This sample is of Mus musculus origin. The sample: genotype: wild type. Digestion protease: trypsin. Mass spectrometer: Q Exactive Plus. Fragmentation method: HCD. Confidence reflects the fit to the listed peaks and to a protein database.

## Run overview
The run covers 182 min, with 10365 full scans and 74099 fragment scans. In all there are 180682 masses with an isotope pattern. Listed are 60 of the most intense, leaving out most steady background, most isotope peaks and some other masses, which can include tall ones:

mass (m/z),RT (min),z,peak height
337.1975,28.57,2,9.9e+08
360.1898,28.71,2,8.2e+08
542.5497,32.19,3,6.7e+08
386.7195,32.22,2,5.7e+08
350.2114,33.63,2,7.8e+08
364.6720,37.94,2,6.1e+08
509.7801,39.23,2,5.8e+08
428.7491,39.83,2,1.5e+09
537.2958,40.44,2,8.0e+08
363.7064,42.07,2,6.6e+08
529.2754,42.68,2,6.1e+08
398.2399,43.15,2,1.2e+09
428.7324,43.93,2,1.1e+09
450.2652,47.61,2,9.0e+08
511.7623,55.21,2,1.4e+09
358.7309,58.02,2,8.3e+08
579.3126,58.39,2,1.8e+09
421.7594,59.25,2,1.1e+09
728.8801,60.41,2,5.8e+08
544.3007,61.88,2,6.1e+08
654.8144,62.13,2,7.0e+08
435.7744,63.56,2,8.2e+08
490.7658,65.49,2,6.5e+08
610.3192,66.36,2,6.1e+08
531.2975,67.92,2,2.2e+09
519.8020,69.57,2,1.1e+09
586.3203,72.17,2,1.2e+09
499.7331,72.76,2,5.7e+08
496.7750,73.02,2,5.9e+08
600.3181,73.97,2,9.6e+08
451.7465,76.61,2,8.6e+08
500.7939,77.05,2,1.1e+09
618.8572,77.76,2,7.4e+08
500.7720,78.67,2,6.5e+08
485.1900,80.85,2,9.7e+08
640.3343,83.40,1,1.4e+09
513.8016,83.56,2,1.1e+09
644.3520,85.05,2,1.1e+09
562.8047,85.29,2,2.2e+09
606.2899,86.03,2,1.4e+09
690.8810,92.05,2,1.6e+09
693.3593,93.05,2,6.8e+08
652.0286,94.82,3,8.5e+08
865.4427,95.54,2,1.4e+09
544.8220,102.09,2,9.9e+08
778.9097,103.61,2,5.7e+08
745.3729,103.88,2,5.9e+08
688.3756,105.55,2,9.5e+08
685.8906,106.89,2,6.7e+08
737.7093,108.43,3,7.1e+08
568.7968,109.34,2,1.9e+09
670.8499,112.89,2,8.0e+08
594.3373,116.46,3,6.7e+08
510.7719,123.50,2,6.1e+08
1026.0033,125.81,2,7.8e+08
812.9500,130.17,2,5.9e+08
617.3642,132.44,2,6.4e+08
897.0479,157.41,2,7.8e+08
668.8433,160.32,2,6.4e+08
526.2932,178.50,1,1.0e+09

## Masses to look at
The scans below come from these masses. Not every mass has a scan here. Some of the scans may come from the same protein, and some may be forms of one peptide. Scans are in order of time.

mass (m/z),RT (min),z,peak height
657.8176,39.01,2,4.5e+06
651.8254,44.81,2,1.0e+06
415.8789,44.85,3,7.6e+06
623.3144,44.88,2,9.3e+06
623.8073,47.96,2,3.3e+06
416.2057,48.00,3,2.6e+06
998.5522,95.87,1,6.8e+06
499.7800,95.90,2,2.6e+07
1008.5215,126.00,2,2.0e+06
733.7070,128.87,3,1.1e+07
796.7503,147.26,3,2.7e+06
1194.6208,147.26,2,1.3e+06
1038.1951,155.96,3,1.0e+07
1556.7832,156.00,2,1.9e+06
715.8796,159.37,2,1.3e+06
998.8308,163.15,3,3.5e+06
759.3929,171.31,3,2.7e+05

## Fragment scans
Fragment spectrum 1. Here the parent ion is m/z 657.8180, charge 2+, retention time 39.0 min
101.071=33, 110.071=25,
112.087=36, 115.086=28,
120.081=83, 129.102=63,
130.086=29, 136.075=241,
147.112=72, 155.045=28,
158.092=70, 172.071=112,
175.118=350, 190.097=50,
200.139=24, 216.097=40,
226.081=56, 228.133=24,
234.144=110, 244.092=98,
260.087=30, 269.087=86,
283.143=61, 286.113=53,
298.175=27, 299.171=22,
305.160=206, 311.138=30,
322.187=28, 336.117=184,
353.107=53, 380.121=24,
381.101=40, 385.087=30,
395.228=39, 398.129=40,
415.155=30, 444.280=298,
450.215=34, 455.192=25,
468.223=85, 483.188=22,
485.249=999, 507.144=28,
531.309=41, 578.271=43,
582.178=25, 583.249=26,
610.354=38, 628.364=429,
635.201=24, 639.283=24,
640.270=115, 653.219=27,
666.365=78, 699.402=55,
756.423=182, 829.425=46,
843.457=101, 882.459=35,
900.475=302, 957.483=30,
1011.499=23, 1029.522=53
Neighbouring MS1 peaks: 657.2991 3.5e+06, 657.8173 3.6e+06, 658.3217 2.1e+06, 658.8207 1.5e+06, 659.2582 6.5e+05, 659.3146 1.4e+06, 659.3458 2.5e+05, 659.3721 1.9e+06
Peak assignments: 628.364 y(6) | 900.475 y(10) | 444.280 y(4) | 756.423 y(8) | 172.071 b(2) | 234.144 y(2) | 843.457 y(9) | 269.087 b(3)-NH3 | 147.112 y(1) | 129.102 y(1)-H2O | 699.402 y(7) | 286.113 b(3) | 1029.522 y(11) | 531.309 y(5) | 216.097 int SGA | 398.129 b(4)-NH3 | 395.228 int PSPL | 610.354 y(6)-H2O | 882.459 y(10)-H2O | 415.155 b(4) | 130.086 y(1)-NH3 | 155.045 b(2)-NH3 | 298.175 int SPL | 1011.499 y(11)-H2O
Proposed peptide: GNNEGSGAPSPLSK (99%)

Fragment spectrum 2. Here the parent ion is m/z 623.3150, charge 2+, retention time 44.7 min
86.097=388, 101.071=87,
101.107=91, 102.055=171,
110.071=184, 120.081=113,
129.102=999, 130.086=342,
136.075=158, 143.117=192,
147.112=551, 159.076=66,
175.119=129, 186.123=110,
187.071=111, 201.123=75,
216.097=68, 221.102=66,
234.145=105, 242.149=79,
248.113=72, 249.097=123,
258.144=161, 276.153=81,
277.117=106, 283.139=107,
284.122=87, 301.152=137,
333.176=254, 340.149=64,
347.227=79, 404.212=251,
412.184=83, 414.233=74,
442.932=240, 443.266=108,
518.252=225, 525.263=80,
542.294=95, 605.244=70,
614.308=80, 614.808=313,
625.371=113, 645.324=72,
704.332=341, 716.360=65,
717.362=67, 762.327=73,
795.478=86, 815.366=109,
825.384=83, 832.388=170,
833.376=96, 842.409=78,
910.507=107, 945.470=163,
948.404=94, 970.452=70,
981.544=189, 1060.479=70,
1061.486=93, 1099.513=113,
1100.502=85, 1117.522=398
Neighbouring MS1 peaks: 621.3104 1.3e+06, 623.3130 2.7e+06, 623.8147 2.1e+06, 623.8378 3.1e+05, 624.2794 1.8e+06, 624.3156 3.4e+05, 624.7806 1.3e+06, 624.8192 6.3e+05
Peak assignments: 129.102 y(1)-H2O | 147.112 y(1) | 1117.522 y(10) | 86.097 immonium L/I | 130.086 y(1)-NH3 | 704.332 y(6) | 614.808 precursor-NH3++ | 333.176 y(3) | 404.212 y(4) | 518.252 y(5) | 102.055 immonium E | 832.388 y(7) | 945.470 y(8) | 258.144 y(2)-H2O | 301.152 b(3) | 1099.513 b(10) | 187.071 int GE | 186.123 b(2) | 815.366 y(7)-NH3 | 283.139 b(3)-H2O | 542.294 b(5) | 101.107 a(1) | 284.122 b(3)-NH3 | 101.071 immonium Q | 1100.502 y(10)-NH3 | 825.384 b(7)-NH3 | 276.153 y(2) | 614.308 precursor-H2O++ | 525.263 b(5)-NH3 | 242.149 int LQ | 842.409 b(7) | 414.233 b(4) | 970.452 b(9) | 1060.479 y(9) | 159.076 int GE-CO
Proposed peptide: KGDLQWNAGEK (99%)

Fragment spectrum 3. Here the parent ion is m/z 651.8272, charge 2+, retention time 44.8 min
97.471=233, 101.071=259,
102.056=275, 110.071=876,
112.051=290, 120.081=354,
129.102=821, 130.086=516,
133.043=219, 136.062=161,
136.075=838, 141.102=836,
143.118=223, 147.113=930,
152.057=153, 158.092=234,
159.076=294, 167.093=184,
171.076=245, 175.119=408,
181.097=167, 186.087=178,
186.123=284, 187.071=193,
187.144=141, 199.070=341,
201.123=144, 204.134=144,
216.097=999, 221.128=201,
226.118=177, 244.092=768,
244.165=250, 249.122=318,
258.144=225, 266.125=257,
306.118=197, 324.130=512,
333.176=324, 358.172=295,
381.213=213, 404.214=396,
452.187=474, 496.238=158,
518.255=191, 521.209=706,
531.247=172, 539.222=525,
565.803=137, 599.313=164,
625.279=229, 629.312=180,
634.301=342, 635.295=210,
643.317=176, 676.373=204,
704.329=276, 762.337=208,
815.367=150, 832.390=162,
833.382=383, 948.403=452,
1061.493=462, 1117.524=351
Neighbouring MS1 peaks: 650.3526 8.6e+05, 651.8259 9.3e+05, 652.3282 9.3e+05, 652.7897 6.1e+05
Peak assignments: 147.113 y(1) | 129.102 y(1)-H2O | 130.086 y(1)-NH3 | 404.214 y(4) | 1117.524 y(10) | 333.176 y(3) | 358.172 b(3) | 704.329 y(6) | 102.056 immonium E | 101.071 immonium Q | 258.144 y(2)-H2O | 518.255 y(5) | 226.118 b(2)-NH3 | 643.317 precursor-NH3++ | 599.313 b(5) | 832.390 y(7) | 815.367 y(7)-NH3
Proposed peptide: K[+57.0215]GDLQWNAGEK (40%); [+57.0215]-KGDLQWNAGEK (35%)

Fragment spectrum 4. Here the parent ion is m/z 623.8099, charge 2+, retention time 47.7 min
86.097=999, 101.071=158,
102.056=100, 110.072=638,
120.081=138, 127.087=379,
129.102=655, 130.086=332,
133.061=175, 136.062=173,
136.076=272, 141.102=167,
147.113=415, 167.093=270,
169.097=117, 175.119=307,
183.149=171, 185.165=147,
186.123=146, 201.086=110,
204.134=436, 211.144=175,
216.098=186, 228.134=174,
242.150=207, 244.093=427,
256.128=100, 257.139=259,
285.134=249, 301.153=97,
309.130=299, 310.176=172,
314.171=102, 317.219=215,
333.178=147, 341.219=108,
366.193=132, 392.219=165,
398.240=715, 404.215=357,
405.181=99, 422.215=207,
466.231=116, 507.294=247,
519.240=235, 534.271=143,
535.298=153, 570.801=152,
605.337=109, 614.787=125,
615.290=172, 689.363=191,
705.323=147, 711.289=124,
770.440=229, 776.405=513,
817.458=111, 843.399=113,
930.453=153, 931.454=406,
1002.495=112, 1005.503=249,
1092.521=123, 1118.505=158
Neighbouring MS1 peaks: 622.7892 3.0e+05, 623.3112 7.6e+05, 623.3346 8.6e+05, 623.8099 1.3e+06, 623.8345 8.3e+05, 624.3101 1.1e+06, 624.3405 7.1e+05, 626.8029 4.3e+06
Against scan 2, the neutral mass is about 0.99 Da heavier. Shared peaks include scan 2's b(2), b(3), y(1), y(3) and y(4). Moved by the same mass: that scan's b(7) to 843.399, y(5) to 519.240, y(6) to 705.323, y(10) to 1118.505.
Peak assignments: 86.097 immonium L/I | 129.102 y(1)-H2O | 244.093 int N[+0.9840]AG | 147.113 y(1) | 404.215 y(4) | 130.086 y(1)-NH3 | 519.240 y(5) | 615.290 precursor-NH3++ | 101.071 immonium Q | 1118.505 y(10) | 333.178 y(3) | 705.323 y(6) | 186.123 b(2) | 169.097 b(2)-NH3 | 843.399 b(7) | 102.056 immonium E | 301.153 b(3)
Proposed peptide: KGDLQWN[+0.9840]AGEK (99%)

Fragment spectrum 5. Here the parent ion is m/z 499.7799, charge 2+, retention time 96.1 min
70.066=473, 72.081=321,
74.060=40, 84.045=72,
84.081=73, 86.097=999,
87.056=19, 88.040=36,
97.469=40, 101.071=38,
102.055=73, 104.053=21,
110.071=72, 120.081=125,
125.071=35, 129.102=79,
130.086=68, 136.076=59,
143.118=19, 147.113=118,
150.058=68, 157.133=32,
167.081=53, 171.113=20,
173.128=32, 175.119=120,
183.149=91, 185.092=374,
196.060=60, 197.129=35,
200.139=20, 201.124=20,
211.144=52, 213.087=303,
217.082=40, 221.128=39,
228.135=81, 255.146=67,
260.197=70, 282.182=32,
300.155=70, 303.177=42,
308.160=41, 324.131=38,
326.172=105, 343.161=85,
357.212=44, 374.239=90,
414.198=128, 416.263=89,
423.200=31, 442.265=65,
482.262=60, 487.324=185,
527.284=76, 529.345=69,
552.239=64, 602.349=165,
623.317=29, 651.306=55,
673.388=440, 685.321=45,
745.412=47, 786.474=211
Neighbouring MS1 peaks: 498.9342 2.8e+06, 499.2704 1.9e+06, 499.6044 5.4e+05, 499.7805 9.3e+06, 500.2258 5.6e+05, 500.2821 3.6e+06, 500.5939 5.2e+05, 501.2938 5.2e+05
Peak assignments: 86.097 immonium L/I | 70.066 immonium P | 673.388 y(6) | 185.092 a(2) | 213.087 b(2) | 786.474 y(7) | 487.324 y(4) | 602.349 y(5) | 414.198 int ADLN | 147.113 y(1) | 326.172 b(3) | 183.149 int PL-CO | 374.239 y(3) | 343.161 int DLN | 228.135 int LN | 129.102 y(1)-H2O | 84.081 immonium K-NH3 | 260.197 y(2) | 300.155 int LAD | 130.086 y(1)-NH3 | 442.265 y(8)++ | 211.144 int PL | 357.212 y(3)-NH3 | 308.160 b(3)-H2O | 88.040 a(1) | 282.182 int PLA | 200.139 int LN-CO | 87.056 immonium N
Proposed peptide: DPLADLNIK (99%)

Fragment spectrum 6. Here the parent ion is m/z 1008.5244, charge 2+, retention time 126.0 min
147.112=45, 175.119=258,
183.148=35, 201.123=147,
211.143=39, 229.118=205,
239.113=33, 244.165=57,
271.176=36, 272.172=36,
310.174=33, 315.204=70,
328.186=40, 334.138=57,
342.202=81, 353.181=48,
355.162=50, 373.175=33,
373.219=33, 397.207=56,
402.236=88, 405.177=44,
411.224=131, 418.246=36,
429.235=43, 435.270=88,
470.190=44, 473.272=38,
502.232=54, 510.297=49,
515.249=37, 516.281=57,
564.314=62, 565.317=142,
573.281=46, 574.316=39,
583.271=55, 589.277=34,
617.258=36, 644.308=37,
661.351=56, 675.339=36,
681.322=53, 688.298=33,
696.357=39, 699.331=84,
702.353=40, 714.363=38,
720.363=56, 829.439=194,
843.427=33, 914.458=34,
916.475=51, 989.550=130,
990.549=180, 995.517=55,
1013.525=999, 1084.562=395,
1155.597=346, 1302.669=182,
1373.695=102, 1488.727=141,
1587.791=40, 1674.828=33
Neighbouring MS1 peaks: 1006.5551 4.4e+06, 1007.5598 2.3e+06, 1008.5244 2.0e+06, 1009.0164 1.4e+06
Peak assignments: 1013.525 y(11) | 1084.562 y(12) | 1155.597 y(13) | 229.118 b(2) | 829.439 y(9) | 1302.669 y(14) | 201.123 a(2) | 1488.727 y(16) | 411.224 b(4)-H2O | 1373.695 y(15) | 402.236 y(4) | 342.202 b(3) | 315.204 y(3) | 334.138 int DAF | 661.351 y(7) | 995.517 y(11)-H2O | 916.475 y(10) | 510.297 b(5)-H2O | 353.181 int APSP | 147.112 y(1) | 405.177 int DAFA | 429.235 b(4) | 1587.791 y(17) | 574.316 y(6) | 696.357 b(7)-H2O | 714.363 b(7) | 473.272 y(5) | 515.249 int PASTAS | 914.458 b(9)-H2O | 1674.828 y(18) | 843.427 b(8)-H2O
Proposed peptide: DLLSVDAFAAPSPASTASPAK (99%)

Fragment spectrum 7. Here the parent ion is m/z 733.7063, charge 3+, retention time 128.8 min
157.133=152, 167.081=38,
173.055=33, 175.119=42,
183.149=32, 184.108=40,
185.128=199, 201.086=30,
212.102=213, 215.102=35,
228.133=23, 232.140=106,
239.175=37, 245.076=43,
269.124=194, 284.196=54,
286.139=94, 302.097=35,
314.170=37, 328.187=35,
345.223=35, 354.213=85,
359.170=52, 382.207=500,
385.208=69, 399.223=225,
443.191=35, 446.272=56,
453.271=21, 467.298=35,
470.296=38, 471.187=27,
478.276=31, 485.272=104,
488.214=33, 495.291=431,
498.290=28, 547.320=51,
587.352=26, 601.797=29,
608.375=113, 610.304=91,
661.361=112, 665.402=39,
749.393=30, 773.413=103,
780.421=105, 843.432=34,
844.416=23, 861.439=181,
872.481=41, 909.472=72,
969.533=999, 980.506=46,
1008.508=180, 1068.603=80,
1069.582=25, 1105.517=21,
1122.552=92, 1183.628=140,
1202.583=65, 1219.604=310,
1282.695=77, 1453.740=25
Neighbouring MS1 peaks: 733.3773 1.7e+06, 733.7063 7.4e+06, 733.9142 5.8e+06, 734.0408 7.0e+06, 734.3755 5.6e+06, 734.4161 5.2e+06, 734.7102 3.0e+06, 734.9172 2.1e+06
Peak assignments: 382.207 b(4) | 495.291 b(5) | 1219.604 y(11) | 399.223 int LLGD | 212.102 b(2) | 269.124 b(3) | 861.439 y(8) | 1008.508 y(9) | 608.375 b(6) | 661.361 y(6) | 232.140 y(2) | 780.421 b(8) | 286.139 int LGD | 1122.552 y(10) | 610.304 y(11)++ | 354.213 a(4) | 909.472 b(9) | 1202.583 y(11)-NH3 | 446.272 y(4) | 284.196 int GLL | 359.170 int PNF | 547.320 y(5) | 980.506 b(10) | 245.076 int DE | 175.119 y(1) | 184.108 a(2) | 665.402 b(7) | 302.097 int GDE | 467.298 a(5) | 345.223 y(3) | 843.432 y(8)-H2O | 488.214 int PNFE | 173.055 int GD | 201.086 int EA | 601.797 y(11)-NH3++ | 844.416 y(8)-NH3 | 228.133 int GGL | 1105.517 y(10)-NH3
Proposed peptide: [+57.0215]-PGGLLLGDEAPNFEANTTIGR (75%)

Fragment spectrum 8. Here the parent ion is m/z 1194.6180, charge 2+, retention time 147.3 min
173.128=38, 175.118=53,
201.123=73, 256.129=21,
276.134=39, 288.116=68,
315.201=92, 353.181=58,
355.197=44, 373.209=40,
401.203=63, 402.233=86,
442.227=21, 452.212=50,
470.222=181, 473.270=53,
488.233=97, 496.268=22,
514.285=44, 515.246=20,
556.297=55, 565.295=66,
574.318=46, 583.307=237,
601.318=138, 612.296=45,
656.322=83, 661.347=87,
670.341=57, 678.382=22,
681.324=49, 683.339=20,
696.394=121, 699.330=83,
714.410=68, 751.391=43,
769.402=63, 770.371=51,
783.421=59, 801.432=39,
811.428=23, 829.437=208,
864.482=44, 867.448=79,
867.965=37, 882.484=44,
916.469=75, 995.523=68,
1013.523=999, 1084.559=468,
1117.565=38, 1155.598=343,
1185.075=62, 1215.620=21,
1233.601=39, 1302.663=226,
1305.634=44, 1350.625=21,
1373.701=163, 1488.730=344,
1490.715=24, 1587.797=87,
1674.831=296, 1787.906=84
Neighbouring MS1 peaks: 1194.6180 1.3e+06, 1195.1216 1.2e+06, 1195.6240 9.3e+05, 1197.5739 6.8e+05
Relative to scan 6, the neutral mass is about 372.19 Da heavier. Shared peaks include that scan's y(11), y(12), y(13), y(14), y(15), y(16), y(17) and y(18). Moved by the same mass: scan 6's b(2) to 601.318 (b(6) here), b(4) to 801.432 (b(8) here).
Peak assignments: 1013.523 y(11) | 1084.559 y(12) | 1488.730 y(16) | 1155.598 y(13) | 1674.831 y(18) | 583.307 b(6)-H2O | 1302.663 y(14) | 829.437 y(9) | 470.222 b(5)-H2O | 1373.701 y(15) | 601.318 b(6) | 696.394 b(7)-H2O | 488.233 b(5) | 315.201 y(3) | 661.347 y(7) | 1587.797 y(17) | 402.233 y(4) | 1787.906 y(19) | 916.469 y(10) | 201.123 b(2) | 288.116 int TAD | 401.203 int LTAD | 783.421 b(8)-H2O | 353.181 int APSP | 473.270 y(5) | 574.318 y(6) | 882.484 b(9)-H2O | 355.197 b(4)-H2O | 373.209 b(4) | 801.432 b(8) | 173.128 a(2) | 811.428 y(9)-H2O | 256.129 int APS | 1215.620 b(12)-H2O | 515.246 int PASTAS
Proposed peptide: SLTADLLSVDAFAAPSPASTASPAK (99%)

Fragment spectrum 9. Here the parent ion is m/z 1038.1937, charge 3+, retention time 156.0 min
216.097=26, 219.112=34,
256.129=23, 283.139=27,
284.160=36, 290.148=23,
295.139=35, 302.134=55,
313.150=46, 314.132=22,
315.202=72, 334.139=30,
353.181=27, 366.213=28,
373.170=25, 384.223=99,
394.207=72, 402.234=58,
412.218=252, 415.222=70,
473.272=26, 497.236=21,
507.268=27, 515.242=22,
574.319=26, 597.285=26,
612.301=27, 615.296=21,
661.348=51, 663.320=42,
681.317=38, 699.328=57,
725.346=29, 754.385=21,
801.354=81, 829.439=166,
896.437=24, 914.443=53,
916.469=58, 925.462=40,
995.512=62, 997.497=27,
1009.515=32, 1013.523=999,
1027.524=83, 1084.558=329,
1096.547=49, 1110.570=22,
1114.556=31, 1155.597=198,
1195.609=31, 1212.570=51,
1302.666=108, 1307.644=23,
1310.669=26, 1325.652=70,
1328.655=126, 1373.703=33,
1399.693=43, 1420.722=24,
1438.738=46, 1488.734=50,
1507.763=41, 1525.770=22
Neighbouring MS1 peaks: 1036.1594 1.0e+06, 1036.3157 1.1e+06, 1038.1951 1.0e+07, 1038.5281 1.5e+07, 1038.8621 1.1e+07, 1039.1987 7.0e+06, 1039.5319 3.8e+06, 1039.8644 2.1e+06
Relative to scan 8, the neutral mass is about 724.34 Da heavier. The peaks in common include scan 8's y(9), y(10), y(11), y(12), y(13), y(14), y(15) and y(16). Shifted by that mass: that scan's b(2) to 925.462 (b(10) here), b(5) to 1212.570 (b(13) here), b(6) to 1325.652 (b(14) here), b(8) to 1525.770 (b(16) here).
Peak assignments: 1013.523 y(11) | 1084.558 y(12) | 412.218 b(5) | 1155.597 y(13) | 829.439 y(9) | 1302.666 y(14) | 384.223 y(4)-H2O | 394.207 b(5)-H2O | 315.202 y(3) | 415.222 y(9)++ | 1325.652 b(14) | 995.512 y(11)-H2O | 916.469 y(10) | 402.234 y(4) | 302.134 int SVD | 661.348 y(7) | 1212.570 b(13) | 1488.734 y(16) | 313.150 b(4) | 1438.738 b(15) | 1507.763 b(16)-H2O | 925.462 b(10) | 284.160 int SPV | 295.139 b(4)-H2O | 219.112 int AF | 1373.703 y(15) | 334.139 int DAF | 725.346 b(8) | 507.268 y(11)++ | 353.181 int APSP | 574.319 y(6) | 597.285 int PVPESS | 473.272 y(5) | 216.097 b(3) | 373.170 int SVDA | 1420.722 b(15)-H2O | 1307.644 b(14)-H2O | 256.129 int ASP | 290.148 int AFA | 515.242 int PASTAS | 314.132 int PES | 1525.770 b(16) | 615.296 int PESSLT
Proposed peptide: GASPVPESSLTADLLSVDAFAAPSPASTASPAK (99%)

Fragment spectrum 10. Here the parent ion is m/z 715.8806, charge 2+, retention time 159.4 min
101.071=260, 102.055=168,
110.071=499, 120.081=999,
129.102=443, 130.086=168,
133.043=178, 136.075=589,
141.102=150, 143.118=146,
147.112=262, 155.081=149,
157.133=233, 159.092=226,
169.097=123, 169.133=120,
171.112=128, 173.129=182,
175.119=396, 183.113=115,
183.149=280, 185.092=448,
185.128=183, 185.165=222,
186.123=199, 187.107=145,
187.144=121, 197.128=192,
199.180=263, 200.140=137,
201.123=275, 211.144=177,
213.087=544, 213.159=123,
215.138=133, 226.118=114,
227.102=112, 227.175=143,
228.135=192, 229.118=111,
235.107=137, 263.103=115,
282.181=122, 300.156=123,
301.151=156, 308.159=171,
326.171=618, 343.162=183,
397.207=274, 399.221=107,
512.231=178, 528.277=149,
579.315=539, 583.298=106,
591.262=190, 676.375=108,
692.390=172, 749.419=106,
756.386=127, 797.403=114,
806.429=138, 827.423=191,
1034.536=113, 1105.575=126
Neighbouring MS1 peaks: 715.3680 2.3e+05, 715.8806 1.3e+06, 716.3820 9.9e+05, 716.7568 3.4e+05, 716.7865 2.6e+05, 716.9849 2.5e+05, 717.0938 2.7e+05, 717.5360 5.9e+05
Compared with scan 5, the neutral mass is about 432.20 Da heavier. Shared peaks include scan 5's b(2) and b(3). Shifted by that mass: scan 5's y(1) to 579.315 (y(4) here), y(2) to 692.390 (y(5) here), y(3) to 806.429 (y(6) here), y(5) to 1034.536 (y(8) here), y(6) to 1105.575 (y(9) here).
Peak assignments: 120.081 immonium F | 326.171 b(3) | 213.087 b(2) | 579.315 y(4) | 185.092 a(2) | 397.207 b(4) | 512.231 b(5) | 692.390 y(5) | 308.159 b(3)-H2O | 528.277 int NIK[+57.0215]D | 806.429 y(6) | 1105.575 y(9) | 282.181 int PLA | 1034.536 y(8)
Proposed peptide: DPLADLNIK[+57.0215]DFL (60%); DPLADLNIKD[+57.0215]FL (10%)

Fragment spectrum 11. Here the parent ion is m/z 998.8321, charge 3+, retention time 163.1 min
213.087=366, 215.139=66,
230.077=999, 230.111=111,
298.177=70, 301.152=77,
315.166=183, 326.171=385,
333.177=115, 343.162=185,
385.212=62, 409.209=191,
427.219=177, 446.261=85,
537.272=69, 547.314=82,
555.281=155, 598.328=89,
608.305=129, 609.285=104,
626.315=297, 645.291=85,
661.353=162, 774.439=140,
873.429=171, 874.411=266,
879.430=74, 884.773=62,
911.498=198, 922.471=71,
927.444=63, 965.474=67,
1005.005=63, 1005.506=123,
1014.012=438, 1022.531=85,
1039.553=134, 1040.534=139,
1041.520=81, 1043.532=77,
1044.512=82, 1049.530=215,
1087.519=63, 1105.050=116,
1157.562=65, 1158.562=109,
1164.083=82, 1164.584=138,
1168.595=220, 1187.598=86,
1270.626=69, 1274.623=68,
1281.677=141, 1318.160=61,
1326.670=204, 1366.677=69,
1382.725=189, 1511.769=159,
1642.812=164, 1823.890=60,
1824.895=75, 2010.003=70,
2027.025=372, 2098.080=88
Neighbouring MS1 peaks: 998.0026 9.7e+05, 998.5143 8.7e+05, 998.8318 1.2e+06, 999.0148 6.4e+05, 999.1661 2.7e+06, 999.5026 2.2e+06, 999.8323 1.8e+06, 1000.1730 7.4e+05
Peak assignments: 230.077 b(2) | 1014.012 y(18)++ | 326.171 int DIP | 2027.025 y(18) | 213.087 int PD | 626.315 int PDLTQA | 1168.595 y(10) | 1049.530 y(19)++ | 1326.670 y(24)++ | 911.498 y(8) | 1382.725 y(12) | 343.162 b(3) | 315.166 a(3) | 427.219 int PDLT | 1642.812 y(14) | 661.353 y(6) | 1511.769 y(13) | 555.281 int PDLTQ | 1281.677 y(11) | 774.439 y(7) | 1040.534 y(19)-H2O++ | 1164.584 y(21)++ isotope | 1039.553 y(9) | 1005.506 y(18)-NH3++ | 1105.050 y(20)-NH3++ | 333.177 y(3) | 1158.562 b(21)-H2O++ | 2098.080 y(19) | 1022.531 y(9)-NH3 | 446.261 y(4) | 645.291 int PSSLME | 547.314 y(5) | 1164.083 y(21)++ | 301.152 int TQA | 1824.895 y(16)-H2O | 879.430 b(8)-H2O | 922.471 y(25)+++ | 2010.003 y(18)-NH3 | 965.474 y(17)++ | 215.139 int LT | 1005.005 y(18)-H2O++ | 385.212 int PSSL | 884.773 y(24)+++ | 1318.160 y(24)-NH3++
Proposed peptide: [+57.0215]-GDIPDLTQAPSSLMETLEQHLNTLEGK (70%)

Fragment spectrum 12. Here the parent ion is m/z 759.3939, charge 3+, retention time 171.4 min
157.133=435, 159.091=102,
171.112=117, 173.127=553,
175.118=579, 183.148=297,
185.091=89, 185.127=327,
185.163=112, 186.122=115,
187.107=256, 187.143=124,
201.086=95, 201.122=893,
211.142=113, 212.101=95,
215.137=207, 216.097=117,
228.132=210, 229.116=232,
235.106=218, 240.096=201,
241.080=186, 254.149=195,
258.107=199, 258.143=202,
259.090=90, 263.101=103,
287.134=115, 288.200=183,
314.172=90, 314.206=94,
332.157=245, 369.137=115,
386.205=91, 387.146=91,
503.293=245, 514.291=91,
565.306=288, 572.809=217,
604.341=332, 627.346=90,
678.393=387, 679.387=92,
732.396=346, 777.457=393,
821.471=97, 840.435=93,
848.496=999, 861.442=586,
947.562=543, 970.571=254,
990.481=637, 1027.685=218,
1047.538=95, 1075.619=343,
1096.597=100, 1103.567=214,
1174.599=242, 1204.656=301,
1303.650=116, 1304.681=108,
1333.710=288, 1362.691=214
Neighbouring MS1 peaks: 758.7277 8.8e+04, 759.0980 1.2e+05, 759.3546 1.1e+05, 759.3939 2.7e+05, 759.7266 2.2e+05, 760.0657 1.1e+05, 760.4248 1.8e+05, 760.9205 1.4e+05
Peak assignments: 201.122 b(2) | 990.481 y(8) | 861.442 y(7) | 175.118 y(1) | 173.127 a(2) | 732.396 y(6) | 604.341 y(5) | 503.293 y(4) | 1174.599 y(10) | 1103.567 y(9) | 258.143 int SAV | 288.200 y(2) | 1303.650 y(11) | 314.206 b(3) | 314.172 int EAI
Proposed peptide: SLLSSVESAVEAIEEQTSQIR (99%)

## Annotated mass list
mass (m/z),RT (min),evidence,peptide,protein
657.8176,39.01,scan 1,GNNEGSGAPSPLSK,Snap91
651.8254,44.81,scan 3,K[+57.0215]GDLQWNAGEK (only a guess),"Snap91, if the peptide is right"
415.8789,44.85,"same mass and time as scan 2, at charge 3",KGDLQWNAGEK,Snap91
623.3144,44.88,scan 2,KGDLQWNAGEK,Snap91
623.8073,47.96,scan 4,KGDLQWN[+0.9840]AGEK,Snap91
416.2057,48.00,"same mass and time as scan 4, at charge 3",KGDLQWN[+0.9840]AGEK,Snap91
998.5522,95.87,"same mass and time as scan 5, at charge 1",DPLADLNIK,Snap91
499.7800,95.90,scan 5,DPLADLNIK,Snap91
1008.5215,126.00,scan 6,DLLSVDAFAAPSPASTASPAK,Snap91
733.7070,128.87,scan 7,[+57.0215]-PGGLLLGDEAPNFEANTTIGR (uncertain),"Prdx6, if the peptide is right"
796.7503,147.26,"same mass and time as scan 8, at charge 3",SLTADLLSVDAFAAPSPASTASPAK,Snap91
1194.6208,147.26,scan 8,SLTADLLSVDAFAAPSPASTASPAK,Snap91
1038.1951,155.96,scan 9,GASPVPESSLTADLLSVDAFAAPSPASTASPAK,Snap91
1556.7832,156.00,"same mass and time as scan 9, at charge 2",GASPVPESSLTADLLSVDAFAAPSPASTASPAK,Snap91
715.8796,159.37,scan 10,DPLADLNIK[+57.0215]DFL (uncertain),"Snap91, if the peptide is right"
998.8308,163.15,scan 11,[+57.0215]-GDIPDLTQAPSSLMETLEQHLNTLEGK (uncertain),"Snap91, if the peptide is right"
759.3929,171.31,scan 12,SLLSSVESAVEAIEEQTSQIR,Necab2

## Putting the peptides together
- Scans 1, 2, 4, 5, 6, 8 and 9: 6 peptides of Clathrin coat assembly protein AP180 (Snap91, Q61548). These scans cover residues 291-304, 598-630, 775-785 and 890-898 of its 901 residues. Scans 3, 10 and 11 may belong here too.